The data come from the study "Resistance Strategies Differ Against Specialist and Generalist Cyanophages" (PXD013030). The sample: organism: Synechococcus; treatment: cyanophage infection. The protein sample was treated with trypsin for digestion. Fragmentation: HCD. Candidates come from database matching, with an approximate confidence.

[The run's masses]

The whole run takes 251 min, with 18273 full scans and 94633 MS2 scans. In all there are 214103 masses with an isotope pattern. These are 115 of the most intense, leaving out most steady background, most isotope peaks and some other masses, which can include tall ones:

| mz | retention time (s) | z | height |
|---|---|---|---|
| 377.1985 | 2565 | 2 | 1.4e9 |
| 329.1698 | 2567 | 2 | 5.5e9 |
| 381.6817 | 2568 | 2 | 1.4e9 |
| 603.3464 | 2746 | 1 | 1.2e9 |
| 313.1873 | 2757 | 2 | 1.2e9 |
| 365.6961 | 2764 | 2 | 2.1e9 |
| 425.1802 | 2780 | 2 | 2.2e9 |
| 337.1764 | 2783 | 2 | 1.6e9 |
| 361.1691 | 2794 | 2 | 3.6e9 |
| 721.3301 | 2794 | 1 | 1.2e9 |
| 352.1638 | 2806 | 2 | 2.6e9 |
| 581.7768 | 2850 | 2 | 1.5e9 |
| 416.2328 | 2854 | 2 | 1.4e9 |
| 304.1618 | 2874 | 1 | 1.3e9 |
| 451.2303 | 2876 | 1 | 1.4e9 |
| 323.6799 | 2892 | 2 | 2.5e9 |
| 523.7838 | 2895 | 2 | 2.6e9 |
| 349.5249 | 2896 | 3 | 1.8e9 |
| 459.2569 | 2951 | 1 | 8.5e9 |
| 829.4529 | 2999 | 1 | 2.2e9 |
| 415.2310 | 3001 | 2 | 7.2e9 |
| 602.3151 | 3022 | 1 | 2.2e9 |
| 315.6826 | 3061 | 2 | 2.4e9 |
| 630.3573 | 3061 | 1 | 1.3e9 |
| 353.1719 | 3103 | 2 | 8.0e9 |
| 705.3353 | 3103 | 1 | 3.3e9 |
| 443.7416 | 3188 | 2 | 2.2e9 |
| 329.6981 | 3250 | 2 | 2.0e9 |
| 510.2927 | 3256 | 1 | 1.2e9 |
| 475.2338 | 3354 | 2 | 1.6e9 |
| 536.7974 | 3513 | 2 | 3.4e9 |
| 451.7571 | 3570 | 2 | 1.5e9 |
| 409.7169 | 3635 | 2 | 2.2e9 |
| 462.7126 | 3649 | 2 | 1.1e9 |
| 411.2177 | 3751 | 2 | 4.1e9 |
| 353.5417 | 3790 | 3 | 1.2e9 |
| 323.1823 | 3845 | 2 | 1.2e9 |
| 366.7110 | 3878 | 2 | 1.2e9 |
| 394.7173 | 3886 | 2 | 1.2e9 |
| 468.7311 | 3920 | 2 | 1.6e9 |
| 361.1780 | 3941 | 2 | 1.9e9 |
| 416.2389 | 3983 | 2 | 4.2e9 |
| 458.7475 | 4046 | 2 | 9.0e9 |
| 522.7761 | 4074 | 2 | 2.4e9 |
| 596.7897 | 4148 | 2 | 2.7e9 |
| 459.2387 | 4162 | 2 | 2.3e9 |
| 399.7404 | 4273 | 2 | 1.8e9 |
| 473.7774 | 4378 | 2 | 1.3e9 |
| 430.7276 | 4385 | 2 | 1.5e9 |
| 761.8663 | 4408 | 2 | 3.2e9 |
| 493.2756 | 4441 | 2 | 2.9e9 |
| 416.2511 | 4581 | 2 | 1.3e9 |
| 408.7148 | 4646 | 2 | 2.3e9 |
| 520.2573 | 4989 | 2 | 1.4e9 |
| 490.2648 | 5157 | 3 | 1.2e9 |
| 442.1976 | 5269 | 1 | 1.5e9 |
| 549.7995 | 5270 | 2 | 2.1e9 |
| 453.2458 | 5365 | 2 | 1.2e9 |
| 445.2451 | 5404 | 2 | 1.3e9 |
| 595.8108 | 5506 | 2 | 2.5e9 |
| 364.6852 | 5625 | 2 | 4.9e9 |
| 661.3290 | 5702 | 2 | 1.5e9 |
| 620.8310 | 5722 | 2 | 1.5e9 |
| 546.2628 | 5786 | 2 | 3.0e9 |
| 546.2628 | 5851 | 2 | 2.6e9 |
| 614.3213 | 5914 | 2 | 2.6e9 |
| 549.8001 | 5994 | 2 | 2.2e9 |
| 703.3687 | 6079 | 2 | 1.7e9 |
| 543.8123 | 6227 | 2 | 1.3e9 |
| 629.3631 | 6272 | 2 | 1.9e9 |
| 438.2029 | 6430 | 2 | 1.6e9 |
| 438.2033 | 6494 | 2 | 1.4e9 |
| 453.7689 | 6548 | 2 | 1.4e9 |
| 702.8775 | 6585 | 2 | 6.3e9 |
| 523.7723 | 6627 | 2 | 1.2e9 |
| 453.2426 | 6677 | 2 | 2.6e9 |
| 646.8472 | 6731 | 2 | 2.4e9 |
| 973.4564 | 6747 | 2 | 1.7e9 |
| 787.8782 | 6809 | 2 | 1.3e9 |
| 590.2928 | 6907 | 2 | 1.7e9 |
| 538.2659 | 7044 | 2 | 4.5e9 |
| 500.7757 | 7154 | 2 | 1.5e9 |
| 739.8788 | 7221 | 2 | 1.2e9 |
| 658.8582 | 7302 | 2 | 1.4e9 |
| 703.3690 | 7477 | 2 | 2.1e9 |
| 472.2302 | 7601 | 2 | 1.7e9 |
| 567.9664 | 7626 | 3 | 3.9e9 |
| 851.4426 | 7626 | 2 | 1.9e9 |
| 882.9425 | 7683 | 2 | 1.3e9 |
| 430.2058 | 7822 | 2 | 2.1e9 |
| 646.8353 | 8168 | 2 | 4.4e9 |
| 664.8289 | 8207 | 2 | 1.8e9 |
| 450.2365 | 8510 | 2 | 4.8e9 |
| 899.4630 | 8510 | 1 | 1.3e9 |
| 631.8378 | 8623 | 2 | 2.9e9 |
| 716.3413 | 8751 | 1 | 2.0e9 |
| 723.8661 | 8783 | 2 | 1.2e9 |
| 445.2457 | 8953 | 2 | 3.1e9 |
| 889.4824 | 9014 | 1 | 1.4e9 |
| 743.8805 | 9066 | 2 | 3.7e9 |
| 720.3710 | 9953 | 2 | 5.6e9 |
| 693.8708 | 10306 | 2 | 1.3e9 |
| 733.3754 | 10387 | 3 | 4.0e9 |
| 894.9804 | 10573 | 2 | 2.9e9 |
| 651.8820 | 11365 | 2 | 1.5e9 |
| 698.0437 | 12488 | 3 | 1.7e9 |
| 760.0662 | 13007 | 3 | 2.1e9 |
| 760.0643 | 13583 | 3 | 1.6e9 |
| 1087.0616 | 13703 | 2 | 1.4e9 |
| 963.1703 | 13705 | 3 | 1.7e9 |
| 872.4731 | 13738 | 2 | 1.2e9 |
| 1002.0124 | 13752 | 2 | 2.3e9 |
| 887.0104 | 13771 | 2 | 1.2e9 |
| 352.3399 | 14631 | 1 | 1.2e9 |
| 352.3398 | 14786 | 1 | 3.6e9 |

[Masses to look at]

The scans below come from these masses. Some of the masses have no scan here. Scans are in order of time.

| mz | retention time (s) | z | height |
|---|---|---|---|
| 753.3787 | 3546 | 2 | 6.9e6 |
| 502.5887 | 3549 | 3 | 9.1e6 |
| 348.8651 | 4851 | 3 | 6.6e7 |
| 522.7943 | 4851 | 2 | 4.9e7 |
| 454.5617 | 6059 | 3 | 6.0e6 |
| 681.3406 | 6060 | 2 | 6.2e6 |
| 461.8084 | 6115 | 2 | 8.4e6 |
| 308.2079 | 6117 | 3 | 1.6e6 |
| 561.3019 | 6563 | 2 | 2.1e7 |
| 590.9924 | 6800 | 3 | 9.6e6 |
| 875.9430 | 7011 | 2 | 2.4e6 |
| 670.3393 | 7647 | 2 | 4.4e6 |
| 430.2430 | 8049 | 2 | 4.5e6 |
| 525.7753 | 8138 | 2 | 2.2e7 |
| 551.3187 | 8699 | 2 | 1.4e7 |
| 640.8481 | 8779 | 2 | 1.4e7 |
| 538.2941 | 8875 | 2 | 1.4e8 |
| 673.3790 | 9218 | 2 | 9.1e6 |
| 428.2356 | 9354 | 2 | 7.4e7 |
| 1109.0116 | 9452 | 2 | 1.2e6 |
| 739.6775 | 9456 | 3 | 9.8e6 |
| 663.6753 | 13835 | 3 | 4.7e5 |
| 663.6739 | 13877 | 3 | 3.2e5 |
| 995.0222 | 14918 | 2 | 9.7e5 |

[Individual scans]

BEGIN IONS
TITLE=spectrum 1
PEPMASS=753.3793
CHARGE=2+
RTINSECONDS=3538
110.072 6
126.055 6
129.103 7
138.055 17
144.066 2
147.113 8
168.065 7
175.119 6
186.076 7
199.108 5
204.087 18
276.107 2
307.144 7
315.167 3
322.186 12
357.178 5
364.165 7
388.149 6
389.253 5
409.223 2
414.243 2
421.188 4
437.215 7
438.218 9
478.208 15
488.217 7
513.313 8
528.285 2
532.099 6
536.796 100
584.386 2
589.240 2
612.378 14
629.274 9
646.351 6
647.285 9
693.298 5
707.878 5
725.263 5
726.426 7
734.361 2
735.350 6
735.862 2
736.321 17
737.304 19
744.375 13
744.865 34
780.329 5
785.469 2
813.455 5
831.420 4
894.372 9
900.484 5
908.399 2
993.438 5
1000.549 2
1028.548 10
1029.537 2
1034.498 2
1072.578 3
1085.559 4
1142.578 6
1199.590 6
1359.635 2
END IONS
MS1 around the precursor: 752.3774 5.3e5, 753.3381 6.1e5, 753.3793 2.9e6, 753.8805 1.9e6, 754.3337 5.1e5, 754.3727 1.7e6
Peptide: RGSLVVNSSQGGGC[+57.0215]K
P(correct): 99%
Interpreted peaks: 147.113: y1, 307.144: y2, 364.165: y3, 421.188: y4, 478.208: y5, 693.298: y7, 780.329: y8, 894.372: y9, 993.438: y10, 414.243: b4, 513.313: b5, 612.378: b6, 726.426: b7, 813.455: b8, 900.484: b9, 1028.548: b10, 1085.559: b11, 1142.578: b12, 1359.635: b14, 129.103: y1-18, 589.240: y6-17, 488.217: y10-18(2+), 584.386: a6, 1000.549: a10, 744.375: precursor-18(2+), 744.865: precursor-17(2+)

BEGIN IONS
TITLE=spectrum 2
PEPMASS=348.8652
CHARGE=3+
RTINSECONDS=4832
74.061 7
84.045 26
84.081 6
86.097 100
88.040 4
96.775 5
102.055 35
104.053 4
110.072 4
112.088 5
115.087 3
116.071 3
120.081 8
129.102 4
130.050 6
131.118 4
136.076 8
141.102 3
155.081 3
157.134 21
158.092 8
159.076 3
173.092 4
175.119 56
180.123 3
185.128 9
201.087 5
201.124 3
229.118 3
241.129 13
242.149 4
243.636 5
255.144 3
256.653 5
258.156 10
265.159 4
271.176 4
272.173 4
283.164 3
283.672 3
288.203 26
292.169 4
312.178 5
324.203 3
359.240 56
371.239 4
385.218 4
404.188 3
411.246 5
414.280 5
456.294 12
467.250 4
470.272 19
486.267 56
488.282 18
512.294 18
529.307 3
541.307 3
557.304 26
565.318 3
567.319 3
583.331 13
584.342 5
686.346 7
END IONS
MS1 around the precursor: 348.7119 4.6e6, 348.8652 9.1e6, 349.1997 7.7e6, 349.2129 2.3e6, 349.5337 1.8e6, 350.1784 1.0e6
Peptide: TRLDAEAIR
P(correct): 95%
Interpreted peaks: 175.119: y1, 288.203: y2, 359.240: y3, 180.123: y3(2+), 488.282: y4, 258.156: b2, 371.239: b3, 486.267: b4, 243.636: b4(2+), 557.304: b5, 686.346: b6, 158.092: y1-17, 271.176: y2-17, 470.272: y4-18, 541.307: y5-18, 241.129: b2-17, 74.061: a1, 529.307: a5, 157.134: int. AI-28, 173.092: int. AE-28, 185.128: int. AI, 201.087: int. AE, 201.124: int. LD-28, 229.118: int. LD, 385.218: int. RLD, 84.045: immonium E-18, 86.097: immonium L/I, 88.040: immonium D, 102.055: immonium E, 112.088: immonium R-17

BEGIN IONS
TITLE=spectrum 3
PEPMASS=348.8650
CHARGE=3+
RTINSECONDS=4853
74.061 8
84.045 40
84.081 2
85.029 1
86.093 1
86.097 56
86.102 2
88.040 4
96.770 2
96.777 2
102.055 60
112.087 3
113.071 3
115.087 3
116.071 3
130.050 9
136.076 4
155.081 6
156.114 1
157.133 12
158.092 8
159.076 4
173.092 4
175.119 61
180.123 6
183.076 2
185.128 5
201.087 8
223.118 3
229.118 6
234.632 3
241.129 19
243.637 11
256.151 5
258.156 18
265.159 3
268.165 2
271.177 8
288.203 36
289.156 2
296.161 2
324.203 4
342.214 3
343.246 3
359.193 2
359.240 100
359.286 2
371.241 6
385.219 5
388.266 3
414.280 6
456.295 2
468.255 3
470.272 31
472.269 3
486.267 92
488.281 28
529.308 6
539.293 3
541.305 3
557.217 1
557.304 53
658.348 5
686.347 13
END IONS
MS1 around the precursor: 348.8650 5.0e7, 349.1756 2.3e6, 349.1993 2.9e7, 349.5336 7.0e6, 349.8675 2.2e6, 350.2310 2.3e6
Same precursor as scan 2 and at about the same time. The peaks in common include scan 2's b4(2+), b5, b6, y1, y2, y3, y3(2+) and y4.
Peptide: TRLDAEAIR
P(correct): 95%
Interpreted peaks: 175.119: y1, 288.203: y2, 359.240: y3, 180.123: y3(2+), 488.281: y4, 472.269: y8(2+), 258.156: b2, 371.241: b3, 486.267: b4, 243.637: b4(2+), 557.304: b5, 686.347: b6, 158.092: y1-17, 271.177: y2-17, 342.214: y3-17, 470.272: y4-18, 541.305: y5-18, 241.129: b2-17, 468.255: b4-18, 234.632: b4-18(2+), 539.293: b5-18, 74.061: a1, 343.246: a3, 529.308: a5, 658.348: a6, 157.133: int. AI-28, 173.092: int. AE-28, 183.076: int. AE-18, 185.128: int. AI, 201.087: int. AE, 229.118: int. LD, 385.219: int. RLD, 84.045: immonium E-18, 86.097: immonium L/I, 88.040: immonium D, 102.055: immonium E, 112.087: immonium R-17

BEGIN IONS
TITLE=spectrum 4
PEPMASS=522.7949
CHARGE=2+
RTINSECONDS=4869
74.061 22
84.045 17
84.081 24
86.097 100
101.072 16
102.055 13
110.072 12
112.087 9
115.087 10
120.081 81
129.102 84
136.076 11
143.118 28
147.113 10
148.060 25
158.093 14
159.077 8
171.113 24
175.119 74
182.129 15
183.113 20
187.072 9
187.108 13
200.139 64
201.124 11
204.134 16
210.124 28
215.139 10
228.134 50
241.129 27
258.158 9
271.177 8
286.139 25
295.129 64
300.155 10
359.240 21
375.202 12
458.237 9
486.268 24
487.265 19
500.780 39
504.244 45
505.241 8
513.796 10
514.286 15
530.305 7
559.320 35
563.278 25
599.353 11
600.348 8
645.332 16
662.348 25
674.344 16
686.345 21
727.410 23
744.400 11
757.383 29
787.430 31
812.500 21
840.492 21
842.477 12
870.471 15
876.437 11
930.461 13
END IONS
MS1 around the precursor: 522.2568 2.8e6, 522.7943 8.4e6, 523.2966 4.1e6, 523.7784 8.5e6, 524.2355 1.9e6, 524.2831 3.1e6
The same neutral mass as scan 2, in a different charge state. The peaks in common include that scan's b2, b4, b6, y1 and y3.
Peptide: TRLDAEAIR
P(correct): 95%
Interpreted peaks: 175.119: y1, 359.240: y3, 559.320: y5, 674.344: y6, 787.430: y7, 258.158: b2, 486.268: b4, 686.345: b6, 757.383: b7, 870.471: b8, 158.093: y1-17, 271.177: y2-17, 241.129: b2-17, 74.061: a1, 842.477: a8, 300.155: int. LDA, 84.045: immonium E-18, 86.097: immonium L/I, 102.055: immonium E, 112.087: immonium R-17

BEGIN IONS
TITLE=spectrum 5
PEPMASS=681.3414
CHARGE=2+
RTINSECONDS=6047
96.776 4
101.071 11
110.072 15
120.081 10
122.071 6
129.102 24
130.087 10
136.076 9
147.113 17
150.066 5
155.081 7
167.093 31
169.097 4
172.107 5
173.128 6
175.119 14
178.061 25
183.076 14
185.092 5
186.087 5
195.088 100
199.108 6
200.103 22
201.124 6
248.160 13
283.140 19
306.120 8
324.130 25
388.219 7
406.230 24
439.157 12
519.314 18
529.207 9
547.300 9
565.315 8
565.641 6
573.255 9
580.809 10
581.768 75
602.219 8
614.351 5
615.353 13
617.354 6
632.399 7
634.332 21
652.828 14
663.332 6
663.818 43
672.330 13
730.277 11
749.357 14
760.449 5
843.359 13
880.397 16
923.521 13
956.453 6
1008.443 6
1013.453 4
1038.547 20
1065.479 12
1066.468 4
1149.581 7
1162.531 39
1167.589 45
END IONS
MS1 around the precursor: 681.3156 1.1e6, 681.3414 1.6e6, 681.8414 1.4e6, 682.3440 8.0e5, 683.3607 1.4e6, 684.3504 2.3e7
Peptide: GHEDYQILGTTK
P(correct): 99%
Interpreted peaks: 147.113: y1, 248.160: y2, 406.230: y4, 519.314: y5, 632.399: y6, 760.449: y7, 923.521: y8, 1038.547: y9, 1167.589: y10, 652.828: y11(2+), 195.088: b2, 324.130: b3, 439.157: b4, 602.219: b5, 730.277: b6, 843.359: b7, 956.453: b8, 129.102: y1-18, 130.087: y1-17, 388.219: y4-18, 1149.581: y10-18, 306.120: b3-18, 167.093: a2, 672.330: precursor-18(2+), 101.071: immonium Q, 110.072: immonium H, 136.076: immonium Y

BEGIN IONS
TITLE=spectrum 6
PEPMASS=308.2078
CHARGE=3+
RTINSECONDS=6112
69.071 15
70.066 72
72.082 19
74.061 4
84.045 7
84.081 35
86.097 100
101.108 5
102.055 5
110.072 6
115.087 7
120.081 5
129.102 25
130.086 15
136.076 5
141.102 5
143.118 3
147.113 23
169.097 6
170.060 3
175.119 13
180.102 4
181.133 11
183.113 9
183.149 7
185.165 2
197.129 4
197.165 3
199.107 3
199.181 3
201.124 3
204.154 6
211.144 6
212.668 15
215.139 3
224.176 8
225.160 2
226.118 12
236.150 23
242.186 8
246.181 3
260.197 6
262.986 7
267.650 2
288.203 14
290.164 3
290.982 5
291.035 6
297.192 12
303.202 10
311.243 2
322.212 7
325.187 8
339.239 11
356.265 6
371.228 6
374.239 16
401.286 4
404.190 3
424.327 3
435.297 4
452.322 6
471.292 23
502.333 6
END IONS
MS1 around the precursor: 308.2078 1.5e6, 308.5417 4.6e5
Peptide: KLPIPAGVK
P(correct): 99%
Interpreted peaks: 147.113: y1, 74.061: y1(2+), 246.181: y2, 303.202: y3, 374.239: y4, 471.292: y5, 236.150: y5(2+), 242.186: b2, 339.239: b3, 452.322: b4, 129.102: y1-18, 130.086: y1-17, 224.176: b2-18, 225.160: b2-17, 322.212: b3-17, 435.297: b4-17, 101.108: a1, 311.243: a3, 424.327: a4, 141.102: int. PA-28, 169.097: int. PA, 183.149: int. LP-28, 211.144: int. LP, 226.118: int. PAG, 325.187: int. PAGV, 70.066: immonium P, 72.082: immonium V, 84.081: immonium K-17, 86.097: immonium L/I

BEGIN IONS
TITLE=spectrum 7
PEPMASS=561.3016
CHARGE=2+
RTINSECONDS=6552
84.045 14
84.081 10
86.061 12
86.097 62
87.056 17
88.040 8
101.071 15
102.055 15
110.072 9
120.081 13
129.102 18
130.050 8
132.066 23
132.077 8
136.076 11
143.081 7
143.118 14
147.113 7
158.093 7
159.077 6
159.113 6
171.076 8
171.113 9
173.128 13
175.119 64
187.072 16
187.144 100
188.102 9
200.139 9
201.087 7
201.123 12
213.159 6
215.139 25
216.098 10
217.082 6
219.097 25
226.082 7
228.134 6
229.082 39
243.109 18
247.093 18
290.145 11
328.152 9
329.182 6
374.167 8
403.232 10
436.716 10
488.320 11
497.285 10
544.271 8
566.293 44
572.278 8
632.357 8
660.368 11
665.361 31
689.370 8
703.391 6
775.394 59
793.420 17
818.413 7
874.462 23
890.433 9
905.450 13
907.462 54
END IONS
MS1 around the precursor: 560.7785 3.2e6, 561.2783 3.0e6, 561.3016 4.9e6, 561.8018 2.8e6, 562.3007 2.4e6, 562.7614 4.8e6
Peptide: TLNQVYIDR
P(correct): 99%
Interpreted peaks: 175.119: y1, 290.145: y2, 403.232: y3, 566.293: y4, 665.361: y5, 793.420: y6, 907.462: y7, 215.139: b2, 329.182: b3, 158.093: y1-17, 890.433: y7-17, 187.144: a2, 200.139: int. LN-28, 228.134: int. LN, 243.109: int. NQ, 84.045: immonium Q-17, 86.097: immonium L/I, 87.056: immonium N, 88.040: immonium D, 101.071: immonium Q, 136.076: immonium Y

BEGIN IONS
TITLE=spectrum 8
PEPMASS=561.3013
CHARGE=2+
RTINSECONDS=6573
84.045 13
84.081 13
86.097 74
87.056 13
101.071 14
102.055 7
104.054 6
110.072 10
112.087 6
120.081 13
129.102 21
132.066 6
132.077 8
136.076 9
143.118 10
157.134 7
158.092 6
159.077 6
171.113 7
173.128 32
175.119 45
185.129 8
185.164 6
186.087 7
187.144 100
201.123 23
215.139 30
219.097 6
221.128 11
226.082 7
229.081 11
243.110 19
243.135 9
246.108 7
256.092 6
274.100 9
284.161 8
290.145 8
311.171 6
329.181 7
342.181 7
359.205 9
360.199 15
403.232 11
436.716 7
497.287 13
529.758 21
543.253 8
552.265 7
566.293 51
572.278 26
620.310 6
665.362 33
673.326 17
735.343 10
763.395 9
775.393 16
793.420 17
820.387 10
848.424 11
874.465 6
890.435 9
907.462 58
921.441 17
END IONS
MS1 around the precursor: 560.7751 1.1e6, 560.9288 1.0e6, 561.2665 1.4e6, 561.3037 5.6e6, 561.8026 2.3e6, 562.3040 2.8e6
Same precursor as scan 7 and at about the same time. Recurring here: scan 7's b3, y1, y2, y3, y4, y5, y6 and y7.
Peptide: TLNQVYIDR
P(correct): 99%
Interpreted peaks: 175.119: y1, 290.145: y2, 403.232: y3, 566.293: y4, 665.362: y5, 793.420: y6, 907.462: y7, 215.139: b2, 329.181: b3, 158.092: y1-17, 890.435: y7-17, 311.171: b3-18, 187.144: a2, 243.110: int. NQ, 84.045: immonium Q-17, 86.097: immonium L/I, 87.056: immonium N, 101.071: immonium Q, 112.087: immonium R-17, 136.076: immonium Y

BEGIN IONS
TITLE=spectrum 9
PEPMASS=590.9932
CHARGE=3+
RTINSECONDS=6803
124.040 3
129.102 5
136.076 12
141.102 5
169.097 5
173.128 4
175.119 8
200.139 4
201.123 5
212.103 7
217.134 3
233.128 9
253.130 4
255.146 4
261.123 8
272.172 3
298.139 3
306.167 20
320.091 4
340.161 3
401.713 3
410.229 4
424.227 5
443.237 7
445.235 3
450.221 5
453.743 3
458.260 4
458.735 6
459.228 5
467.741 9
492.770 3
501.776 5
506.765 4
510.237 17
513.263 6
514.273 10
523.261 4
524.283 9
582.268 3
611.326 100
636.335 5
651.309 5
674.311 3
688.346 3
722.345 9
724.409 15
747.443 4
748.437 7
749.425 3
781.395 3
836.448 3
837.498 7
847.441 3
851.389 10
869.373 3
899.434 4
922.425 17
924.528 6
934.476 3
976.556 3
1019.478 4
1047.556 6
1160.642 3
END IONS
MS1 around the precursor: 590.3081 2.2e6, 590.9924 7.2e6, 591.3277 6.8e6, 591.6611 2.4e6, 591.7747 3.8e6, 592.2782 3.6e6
Peptide: unassigned

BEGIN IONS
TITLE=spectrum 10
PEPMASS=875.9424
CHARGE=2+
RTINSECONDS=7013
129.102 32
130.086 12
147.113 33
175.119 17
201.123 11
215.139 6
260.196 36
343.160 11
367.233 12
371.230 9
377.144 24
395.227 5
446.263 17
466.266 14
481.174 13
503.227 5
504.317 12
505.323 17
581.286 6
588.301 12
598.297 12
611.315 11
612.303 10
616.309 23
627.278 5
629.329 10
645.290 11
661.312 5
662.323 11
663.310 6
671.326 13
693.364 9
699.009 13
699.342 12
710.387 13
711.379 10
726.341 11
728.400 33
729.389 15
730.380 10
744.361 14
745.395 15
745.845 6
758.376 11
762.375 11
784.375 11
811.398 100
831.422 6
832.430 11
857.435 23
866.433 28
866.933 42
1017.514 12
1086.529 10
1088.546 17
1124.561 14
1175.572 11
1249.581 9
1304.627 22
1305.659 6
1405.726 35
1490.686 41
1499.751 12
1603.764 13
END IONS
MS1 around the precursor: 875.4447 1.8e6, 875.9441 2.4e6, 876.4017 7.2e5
Peptide: RVSLASMSGQASEGELK picked at isotope +1
P(correct): 99%
Interpreted peaks: 147.113: y1, 260.196: y2, 446.263: y4, 662.323: y6, 745.395: b7, 832.430: b8, 1017.514: b10, 1088.546: b11, 1175.572: b12, 588.301: b12(2+), 1304.627: b13, 1490.686: b15, 745.845: b15(2+), 1603.764: b16, 129.102: y1-18, 130.086: y1-17, 371.230: y3-18, 866.433: precursor-18(2+), 866.933: precursor-17(2+)

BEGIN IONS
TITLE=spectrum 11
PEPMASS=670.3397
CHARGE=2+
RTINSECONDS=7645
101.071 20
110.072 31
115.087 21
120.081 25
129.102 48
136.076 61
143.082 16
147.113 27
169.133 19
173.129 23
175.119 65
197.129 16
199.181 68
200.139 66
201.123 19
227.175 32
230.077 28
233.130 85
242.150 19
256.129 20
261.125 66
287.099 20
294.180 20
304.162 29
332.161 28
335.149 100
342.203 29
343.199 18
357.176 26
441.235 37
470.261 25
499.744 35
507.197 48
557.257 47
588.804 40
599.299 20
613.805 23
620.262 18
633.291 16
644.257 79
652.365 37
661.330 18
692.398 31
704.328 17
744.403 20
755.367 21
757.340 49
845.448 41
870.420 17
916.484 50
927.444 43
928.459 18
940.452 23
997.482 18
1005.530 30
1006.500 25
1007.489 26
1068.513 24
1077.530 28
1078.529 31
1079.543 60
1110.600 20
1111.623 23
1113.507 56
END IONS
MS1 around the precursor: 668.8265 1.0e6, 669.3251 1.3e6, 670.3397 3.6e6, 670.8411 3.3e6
Peptide: LLDAGLLHGDC[+57.0215]R
P(correct): 90%
Interpreted peaks: 175.119: y1, 335.149: y2, 507.197: y4, 644.257: y5, 757.340: y6, 870.420: y7, 927.444: y8, 499.744: y9(2+), 1113.507: y10, 557.257: y10(2+), 613.805: y11(2+), 227.175: b2, 342.203: b3, 470.261: b5, 1005.530: b10, 199.181: a2, 661.330: precursor-18(2+), 242.150: int. AGL, 357.176: int. LDAG, 110.072: immonium H

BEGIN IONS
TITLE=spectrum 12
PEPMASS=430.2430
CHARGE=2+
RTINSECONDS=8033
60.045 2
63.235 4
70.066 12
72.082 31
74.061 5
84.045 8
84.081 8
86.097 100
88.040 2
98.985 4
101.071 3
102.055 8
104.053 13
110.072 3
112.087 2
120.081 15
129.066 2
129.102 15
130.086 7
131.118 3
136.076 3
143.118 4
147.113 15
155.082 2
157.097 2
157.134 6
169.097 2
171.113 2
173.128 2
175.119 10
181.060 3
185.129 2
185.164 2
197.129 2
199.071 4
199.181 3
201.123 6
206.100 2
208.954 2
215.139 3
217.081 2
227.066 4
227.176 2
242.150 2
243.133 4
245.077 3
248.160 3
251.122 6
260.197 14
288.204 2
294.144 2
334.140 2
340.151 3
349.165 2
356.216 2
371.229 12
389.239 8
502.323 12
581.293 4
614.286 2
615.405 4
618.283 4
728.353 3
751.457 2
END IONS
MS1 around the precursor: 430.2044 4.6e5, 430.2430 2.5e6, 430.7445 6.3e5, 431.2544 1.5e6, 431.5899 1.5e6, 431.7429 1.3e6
Peptide: EIDIELK
P(correct): 75%
Interpreted peaks: 147.113: y1, 260.197: y2, 389.239: y3, 502.323: y4, 243.133: b2, 129.102: y1-18, 130.086: y1-17, 371.229: y3-18, 340.151: b3-18, 102.055: a1, 215.139: a2, 356.216: int. IEL, 84.045: immonium E-18, 84.081: immonium K-17, 86.097: immonium L/I, 88.040: immonium D

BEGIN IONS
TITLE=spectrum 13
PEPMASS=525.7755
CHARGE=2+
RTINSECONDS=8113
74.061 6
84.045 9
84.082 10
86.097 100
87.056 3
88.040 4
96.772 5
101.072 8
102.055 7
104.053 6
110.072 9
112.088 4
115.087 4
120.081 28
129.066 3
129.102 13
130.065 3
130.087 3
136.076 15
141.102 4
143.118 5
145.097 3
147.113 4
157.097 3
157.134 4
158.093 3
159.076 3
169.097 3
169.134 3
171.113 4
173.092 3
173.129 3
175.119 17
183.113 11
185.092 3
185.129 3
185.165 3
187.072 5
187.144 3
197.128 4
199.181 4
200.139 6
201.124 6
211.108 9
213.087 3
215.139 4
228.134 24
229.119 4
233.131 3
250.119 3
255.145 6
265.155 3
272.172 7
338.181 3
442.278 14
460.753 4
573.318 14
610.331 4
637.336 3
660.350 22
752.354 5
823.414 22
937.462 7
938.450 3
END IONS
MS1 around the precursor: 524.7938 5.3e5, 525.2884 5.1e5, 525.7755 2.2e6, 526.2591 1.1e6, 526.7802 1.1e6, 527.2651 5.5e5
Peptide: LNYSMGLPR
P(correct): 99%
Interpreted peaks: 175.119: y1, 272.172: y2, 442.278: y4, 573.318: y5, 660.350: y6, 823.414: y7, 937.462: y8, 228.134: b2, 158.093: y1-17, 255.145: y2-17, 211.108: b2-17, 200.139: a2, 143.118: int. GL-28, 171.113: int. GL, 86.097: immonium L/I, 87.056: immonium N, 104.053: immonium M, 112.088: immonium R-17, 136.076: immonium Y

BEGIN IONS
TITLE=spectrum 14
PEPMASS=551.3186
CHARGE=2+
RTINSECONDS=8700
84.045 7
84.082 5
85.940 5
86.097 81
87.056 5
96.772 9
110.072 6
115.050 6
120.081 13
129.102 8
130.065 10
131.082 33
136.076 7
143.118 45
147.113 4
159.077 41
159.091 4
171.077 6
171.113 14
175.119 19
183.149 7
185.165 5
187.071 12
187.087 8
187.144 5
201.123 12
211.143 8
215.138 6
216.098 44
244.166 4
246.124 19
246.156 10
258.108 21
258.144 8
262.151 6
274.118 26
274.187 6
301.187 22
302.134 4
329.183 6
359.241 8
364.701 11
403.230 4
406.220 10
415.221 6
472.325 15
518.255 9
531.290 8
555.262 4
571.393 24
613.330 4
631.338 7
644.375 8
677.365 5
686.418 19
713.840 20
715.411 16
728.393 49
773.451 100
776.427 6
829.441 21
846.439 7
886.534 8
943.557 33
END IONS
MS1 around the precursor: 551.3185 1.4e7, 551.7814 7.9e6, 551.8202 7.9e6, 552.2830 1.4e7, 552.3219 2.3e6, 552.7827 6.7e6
Peptide: SAGISDVLIAR
P(correct): 99%
Interpreted peaks: 175.119: y1, 246.156: y2, 359.241: y3, 472.325: y4, 571.393: y5, 686.418: y6, 773.451: y7, 886.534: y8, 943.557: y9, 159.077: b2, 216.098: b3, 329.183: b4, 131.082: a2, 301.187: a4, 143.118: int. GI-28, 171.113: int. GI, 201.123: int. IS, 258.144: int. GIS, 302.134: int. SDV, 415.221: int. ISDV, 86.097: immonium L/I

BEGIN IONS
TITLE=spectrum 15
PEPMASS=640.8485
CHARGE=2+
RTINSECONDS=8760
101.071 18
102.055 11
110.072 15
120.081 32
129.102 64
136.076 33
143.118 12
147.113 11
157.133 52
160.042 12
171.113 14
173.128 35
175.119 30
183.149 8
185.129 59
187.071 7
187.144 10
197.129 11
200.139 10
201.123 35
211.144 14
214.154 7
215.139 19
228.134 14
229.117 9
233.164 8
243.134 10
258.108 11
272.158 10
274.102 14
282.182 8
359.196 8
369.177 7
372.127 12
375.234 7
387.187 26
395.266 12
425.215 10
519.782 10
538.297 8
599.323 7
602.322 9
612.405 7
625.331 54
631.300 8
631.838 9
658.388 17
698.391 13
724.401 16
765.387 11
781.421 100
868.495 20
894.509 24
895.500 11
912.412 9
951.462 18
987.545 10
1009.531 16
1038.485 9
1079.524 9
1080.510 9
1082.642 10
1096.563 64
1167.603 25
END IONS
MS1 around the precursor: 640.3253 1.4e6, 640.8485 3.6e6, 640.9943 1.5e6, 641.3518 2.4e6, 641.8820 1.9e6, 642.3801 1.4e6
Peptide: IASDLGVSLYSR
P(correct): 99%
Interpreted peaks: 175.119: y1, 425.215: y3, 538.297: y4, 625.331: y5, 724.401: y6, 781.421: y7, 894.509: y8, 1009.531: y9, 1096.563: y10, 1167.603: y11, 185.129: b2, 272.158: b3, 387.187: b4, 369.177: b4-18, 157.133: a2, 631.838: precursor-18(2+), 143.118: int. LG-28, 171.113: int. LG, 173.128: int. SL-28, 201.123: int. SL, 229.117: int. DL, 274.102: int. ASD, 136.076: immonium Y

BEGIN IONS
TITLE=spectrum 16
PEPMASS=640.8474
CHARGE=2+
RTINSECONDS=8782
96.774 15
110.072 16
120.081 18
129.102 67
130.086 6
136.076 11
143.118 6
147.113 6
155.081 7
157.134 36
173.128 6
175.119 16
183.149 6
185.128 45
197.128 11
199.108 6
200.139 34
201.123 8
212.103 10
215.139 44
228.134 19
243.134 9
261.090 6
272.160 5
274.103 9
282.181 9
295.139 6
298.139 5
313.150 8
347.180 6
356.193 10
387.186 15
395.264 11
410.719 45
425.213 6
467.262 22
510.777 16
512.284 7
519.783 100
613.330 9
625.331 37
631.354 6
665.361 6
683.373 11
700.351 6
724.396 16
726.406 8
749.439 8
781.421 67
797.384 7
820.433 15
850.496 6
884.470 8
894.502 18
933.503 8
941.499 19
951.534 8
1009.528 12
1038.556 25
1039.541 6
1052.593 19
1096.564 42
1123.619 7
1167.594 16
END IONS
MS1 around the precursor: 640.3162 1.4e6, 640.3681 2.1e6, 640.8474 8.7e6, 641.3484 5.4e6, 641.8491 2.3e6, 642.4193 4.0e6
The same precursor as scan 15 and at about the same time. Shared peaks include that scan's y3, y5, y6, y7, y8, y9, y10 and y11.
Peptide: IASDLGVSLYSR
P(correct): 99%
Interpreted peaks: 175.119: y1, 425.213: y3, 625.331: y5, 724.396: y6, 781.421: y7, 894.502: y8, 1009.528: y9, 1096.564: y10, 1167.594: y11, 185.128: b2, 272.160: b3, 387.186: b4, 157.134: a2, 274.103: int. ASD, 136.076: immonium Y

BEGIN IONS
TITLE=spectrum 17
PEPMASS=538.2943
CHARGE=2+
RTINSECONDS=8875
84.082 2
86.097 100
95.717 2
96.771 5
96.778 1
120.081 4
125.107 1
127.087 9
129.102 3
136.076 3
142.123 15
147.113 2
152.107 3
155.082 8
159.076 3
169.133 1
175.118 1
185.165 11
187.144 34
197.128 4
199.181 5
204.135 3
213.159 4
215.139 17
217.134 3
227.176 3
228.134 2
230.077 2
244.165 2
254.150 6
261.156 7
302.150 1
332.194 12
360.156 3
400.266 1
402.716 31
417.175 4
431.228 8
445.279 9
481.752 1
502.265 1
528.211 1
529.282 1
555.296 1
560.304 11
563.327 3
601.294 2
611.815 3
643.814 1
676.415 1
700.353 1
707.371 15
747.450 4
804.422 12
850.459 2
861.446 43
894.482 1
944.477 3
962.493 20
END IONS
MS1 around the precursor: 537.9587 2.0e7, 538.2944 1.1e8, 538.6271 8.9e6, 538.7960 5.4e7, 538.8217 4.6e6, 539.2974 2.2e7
Peptide: ITGPFDLAGGK
P(correct): 99%
Interpreted peaks: 147.113: y1, 204.135: y2, 261.156: y3, 332.194: y4, 445.279: y5, 560.304: y6, 707.371: y7, 804.422: y8, 402.716: y8(2+), 861.446: y9, 431.228: y9(2+), 962.493: y10, 481.752: y10(2+), 215.139: b2, 129.102: y1-18, 944.477: y10-18, 197.128: b2-18, 254.150: b3-18, 187.144: a2, 244.165: a3, 127.087: int. GP-28, 155.082: int. GP, 159.076: int. TG, 302.150: int. GPF, 360.156: int. PFD, 417.175: int. GPFD, 84.082: immonium K-17, 86.097: immonium L/I, 120.081: immonium F

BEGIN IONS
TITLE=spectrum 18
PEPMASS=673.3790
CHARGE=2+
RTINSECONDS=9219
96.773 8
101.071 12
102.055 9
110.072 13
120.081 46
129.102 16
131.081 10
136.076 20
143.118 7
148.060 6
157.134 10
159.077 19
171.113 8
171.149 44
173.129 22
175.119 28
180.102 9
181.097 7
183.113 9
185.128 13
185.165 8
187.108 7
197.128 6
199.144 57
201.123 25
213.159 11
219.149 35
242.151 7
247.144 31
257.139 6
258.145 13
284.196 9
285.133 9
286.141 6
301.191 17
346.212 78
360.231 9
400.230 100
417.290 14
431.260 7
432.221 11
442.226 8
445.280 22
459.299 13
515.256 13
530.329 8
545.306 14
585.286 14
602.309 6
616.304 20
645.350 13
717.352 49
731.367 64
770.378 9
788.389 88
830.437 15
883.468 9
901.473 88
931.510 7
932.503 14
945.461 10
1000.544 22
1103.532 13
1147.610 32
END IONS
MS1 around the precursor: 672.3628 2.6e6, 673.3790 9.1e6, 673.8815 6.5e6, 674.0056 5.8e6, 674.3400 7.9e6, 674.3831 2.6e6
Peptide: VVFVLATTDPQR
P(correct): 99%
Interpreted peaks: 175.119: y1, 400.230: y3, 515.256: y4, 616.304: y5, 717.352: y6, 788.389: y7, 901.473: y8, 1000.544: y9, 1147.610: y10, 199.144: b2, 346.212: b3, 445.280: b4, 770.378: y7-18, 883.468: y8-18, 171.149: a2, 157.134: int. LA-28, 185.128: int. LA, 185.165: int. VL-28, 213.159: int. VL, 219.149: int. VF-28, 247.144: int. VF, 284.196: int. VLA, 459.299: int. VFVL, 101.071: immonium Q, 120.081: immonium F

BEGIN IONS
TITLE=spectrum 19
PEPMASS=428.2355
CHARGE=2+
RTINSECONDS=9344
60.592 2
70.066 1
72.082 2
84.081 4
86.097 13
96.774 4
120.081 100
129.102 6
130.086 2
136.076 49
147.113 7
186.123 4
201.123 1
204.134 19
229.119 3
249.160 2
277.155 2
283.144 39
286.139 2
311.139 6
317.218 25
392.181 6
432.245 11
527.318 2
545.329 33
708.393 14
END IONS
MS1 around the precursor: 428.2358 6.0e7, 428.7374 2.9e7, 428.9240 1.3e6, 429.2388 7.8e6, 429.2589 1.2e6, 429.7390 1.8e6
Peptide: FYLDLGK
P(correct): 50%
Next best: FYLDIGK, 50%
Interpreted peaks, assuming the first: 147.113: y1, 204.134: y2, 317.218: y3, 432.245: y4, 545.329: y5, 708.393: y6, 311.139: b2, 129.102: y1-18, 130.086: y1-17, 186.123: y2-18, 527.318: y5-18, 283.144: a2, 201.123: int. LD-28, 229.119: int. LD, 249.160: int. YL-28, 277.155: int. YL, 286.139: int. DLG, 392.181: int. YLD, 84.081: immonium K-17, 86.097: immonium L/I, 120.081: immonium F, 136.076: immonium Y

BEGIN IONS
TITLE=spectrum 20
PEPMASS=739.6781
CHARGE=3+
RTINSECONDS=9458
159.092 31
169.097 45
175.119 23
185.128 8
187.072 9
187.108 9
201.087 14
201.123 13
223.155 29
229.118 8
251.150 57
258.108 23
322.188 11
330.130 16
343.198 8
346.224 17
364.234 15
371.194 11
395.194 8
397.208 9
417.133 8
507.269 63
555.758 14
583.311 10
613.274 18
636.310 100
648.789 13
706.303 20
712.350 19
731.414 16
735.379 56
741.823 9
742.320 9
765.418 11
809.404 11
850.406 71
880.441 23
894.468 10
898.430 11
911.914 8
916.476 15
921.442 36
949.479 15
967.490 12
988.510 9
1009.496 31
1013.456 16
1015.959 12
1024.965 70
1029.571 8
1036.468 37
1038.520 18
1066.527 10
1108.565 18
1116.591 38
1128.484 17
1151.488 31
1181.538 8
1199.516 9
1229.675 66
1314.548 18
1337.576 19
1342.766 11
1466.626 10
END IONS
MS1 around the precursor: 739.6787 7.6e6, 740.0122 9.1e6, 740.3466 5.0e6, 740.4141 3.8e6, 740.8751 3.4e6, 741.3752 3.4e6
Peptide: APPEKDLEWDDADVEGQFR
P(correct): 99%
Interpreted peaks: 175.119: y1, 322.188: y2, 507.269: y4, 636.310: y5, 735.379: y6, 850.406: y7, 921.442: y8, 1036.468: y9, 1151.488: y10, 1337.576: y11, 1466.626: y12, 911.914: y15(2+), 1024.965: y17(2+), 169.097: b2, 395.194: b4, 880.441: b8, 1066.527: b9, 1181.538: b10, 648.789: b11(2+), 741.823: b13(2+), 1015.959: y17-18(2+), 1038.520: a9, 187.072: int. DA, 201.123: int. DL-28, 229.118: int. DL, 583.311: int. PEKDL, 712.350: int. PEKDLE, 159.092: immonium W, 742.320: b13(2+) M+1

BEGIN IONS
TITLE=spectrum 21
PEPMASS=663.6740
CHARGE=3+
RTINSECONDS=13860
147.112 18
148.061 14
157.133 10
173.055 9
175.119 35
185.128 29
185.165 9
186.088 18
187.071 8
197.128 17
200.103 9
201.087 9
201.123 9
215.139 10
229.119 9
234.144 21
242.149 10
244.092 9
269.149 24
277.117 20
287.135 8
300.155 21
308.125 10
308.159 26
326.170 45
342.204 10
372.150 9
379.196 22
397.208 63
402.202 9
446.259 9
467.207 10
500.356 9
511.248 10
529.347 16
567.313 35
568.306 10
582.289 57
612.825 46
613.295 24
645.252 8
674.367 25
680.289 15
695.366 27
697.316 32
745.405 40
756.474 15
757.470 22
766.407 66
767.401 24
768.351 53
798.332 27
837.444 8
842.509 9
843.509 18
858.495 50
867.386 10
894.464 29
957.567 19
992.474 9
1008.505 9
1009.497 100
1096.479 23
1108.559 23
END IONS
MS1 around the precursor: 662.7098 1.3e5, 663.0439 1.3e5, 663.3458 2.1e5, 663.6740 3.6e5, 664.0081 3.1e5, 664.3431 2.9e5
Peptide: FEVYAEQYVLAIDVEAK picked at isotope +2
P(correct): 90%
Interpreted peaks: 147.112: y1, 446.259: y4, 674.367: y6, 745.405: y7, 858.495: y8, 957.567: y9, 277.117: b2, 867.386: b7, 201.123: y2-17

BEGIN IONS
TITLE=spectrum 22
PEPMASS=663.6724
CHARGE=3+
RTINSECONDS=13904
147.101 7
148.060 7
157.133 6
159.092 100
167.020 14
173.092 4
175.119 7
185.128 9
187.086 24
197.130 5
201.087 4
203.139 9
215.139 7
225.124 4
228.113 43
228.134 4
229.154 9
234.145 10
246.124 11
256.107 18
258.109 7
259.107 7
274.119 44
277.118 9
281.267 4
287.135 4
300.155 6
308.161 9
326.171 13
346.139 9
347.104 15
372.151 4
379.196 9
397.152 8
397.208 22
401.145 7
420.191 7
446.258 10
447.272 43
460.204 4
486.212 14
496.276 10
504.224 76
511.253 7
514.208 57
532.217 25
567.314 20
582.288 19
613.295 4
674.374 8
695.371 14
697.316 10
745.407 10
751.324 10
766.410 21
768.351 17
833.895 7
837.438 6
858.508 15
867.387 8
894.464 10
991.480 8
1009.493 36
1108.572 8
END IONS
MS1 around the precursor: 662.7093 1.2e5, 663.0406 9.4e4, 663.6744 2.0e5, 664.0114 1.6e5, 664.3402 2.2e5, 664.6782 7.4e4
Peptide: FEVYAEQYVLAIDVEAK picked at isotope +2
P(correct): 45%
Next best: FEVYAEQ[+0.9840]YVLAIDVEAK picked at isotope +1, 5%
Interpreted peaks, assuming the first: 446.258: y4, 674.374: y6, 745.407: y7, 277.118: b2, 867.387: b7, 259.107: b2-18

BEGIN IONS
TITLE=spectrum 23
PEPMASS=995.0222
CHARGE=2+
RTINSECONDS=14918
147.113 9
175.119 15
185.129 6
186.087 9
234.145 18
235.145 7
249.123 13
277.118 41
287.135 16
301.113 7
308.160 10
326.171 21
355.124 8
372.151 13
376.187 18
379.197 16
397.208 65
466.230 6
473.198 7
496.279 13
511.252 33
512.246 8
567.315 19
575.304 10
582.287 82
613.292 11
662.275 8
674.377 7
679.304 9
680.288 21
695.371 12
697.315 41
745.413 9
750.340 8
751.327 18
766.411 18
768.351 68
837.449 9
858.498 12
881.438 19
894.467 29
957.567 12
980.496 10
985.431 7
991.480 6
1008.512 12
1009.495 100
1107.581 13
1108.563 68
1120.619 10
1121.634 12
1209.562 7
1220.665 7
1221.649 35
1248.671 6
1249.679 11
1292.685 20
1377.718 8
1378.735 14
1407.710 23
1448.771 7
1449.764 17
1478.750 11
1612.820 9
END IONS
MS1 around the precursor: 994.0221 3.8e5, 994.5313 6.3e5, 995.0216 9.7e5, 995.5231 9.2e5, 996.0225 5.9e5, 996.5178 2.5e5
Peptide: FEVYAEQYVLAIDVEAK picked at isotope +2
P(correct): 90%
Interpreted peaks: 147.113: y1, 674.377: y6, 745.413: y7, 858.498: y8, 957.567: y9, 1120.619: y10, 1248.671: y11, 1377.718: y12, 1448.771: y13, 277.118: b2, 376.187: b3, 249.123: a2, 1249.679: y11 M+1, 1449.764: y13 M+1

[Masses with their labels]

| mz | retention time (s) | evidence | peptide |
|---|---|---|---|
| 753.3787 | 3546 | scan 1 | RGSLVVNSSQGGGC[+57.0215]K |
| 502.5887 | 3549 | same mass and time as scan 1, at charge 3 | RGSLVVNSSQGGGC[+57.0215]K |
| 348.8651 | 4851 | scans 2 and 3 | TRLDAEAIR |
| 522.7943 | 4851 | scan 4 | TRLDAEAIR |
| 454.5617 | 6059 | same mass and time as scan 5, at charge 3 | GHEDYQILGTTK |
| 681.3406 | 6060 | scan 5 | GHEDYQILGTTK |
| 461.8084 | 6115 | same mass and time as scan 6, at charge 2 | KLPIPAGVK |
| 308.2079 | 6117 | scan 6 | KLPIPAGVK |
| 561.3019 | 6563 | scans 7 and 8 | TLNQVYIDR |
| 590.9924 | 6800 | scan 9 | unlabelled |
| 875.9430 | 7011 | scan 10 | RVSLASMSGQASEGELK picked at isotope +1 |
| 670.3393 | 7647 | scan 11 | LLDAGLLHGDC[+57.0215]R |
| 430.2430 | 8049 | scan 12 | EIDIELK (uncertain) |
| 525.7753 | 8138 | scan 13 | LNYSMGLPR |
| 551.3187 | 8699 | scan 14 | SAGISDVLIAR |
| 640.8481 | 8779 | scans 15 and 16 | IASDLGVSLYSR |
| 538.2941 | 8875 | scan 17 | ITGPFDLAGGK |
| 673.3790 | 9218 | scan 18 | VVFVLATTDPQR |
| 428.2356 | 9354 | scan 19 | FYLDLGK (I or L uncertain) |
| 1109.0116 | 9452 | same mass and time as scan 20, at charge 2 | APPEKDLEWDDADVEGQFR |
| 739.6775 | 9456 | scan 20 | APPEKDLEWDDADVEGQFR |
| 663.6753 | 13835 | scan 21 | FEVYAEQYVLAIDVEAK picked at isotope +2 |
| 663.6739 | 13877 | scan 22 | FEVYAEQYVLAIDVEAK picked at isotope +2 (only a guess) |
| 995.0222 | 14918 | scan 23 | FEVYAEQYVLAIDVEAK picked at isotope +2 |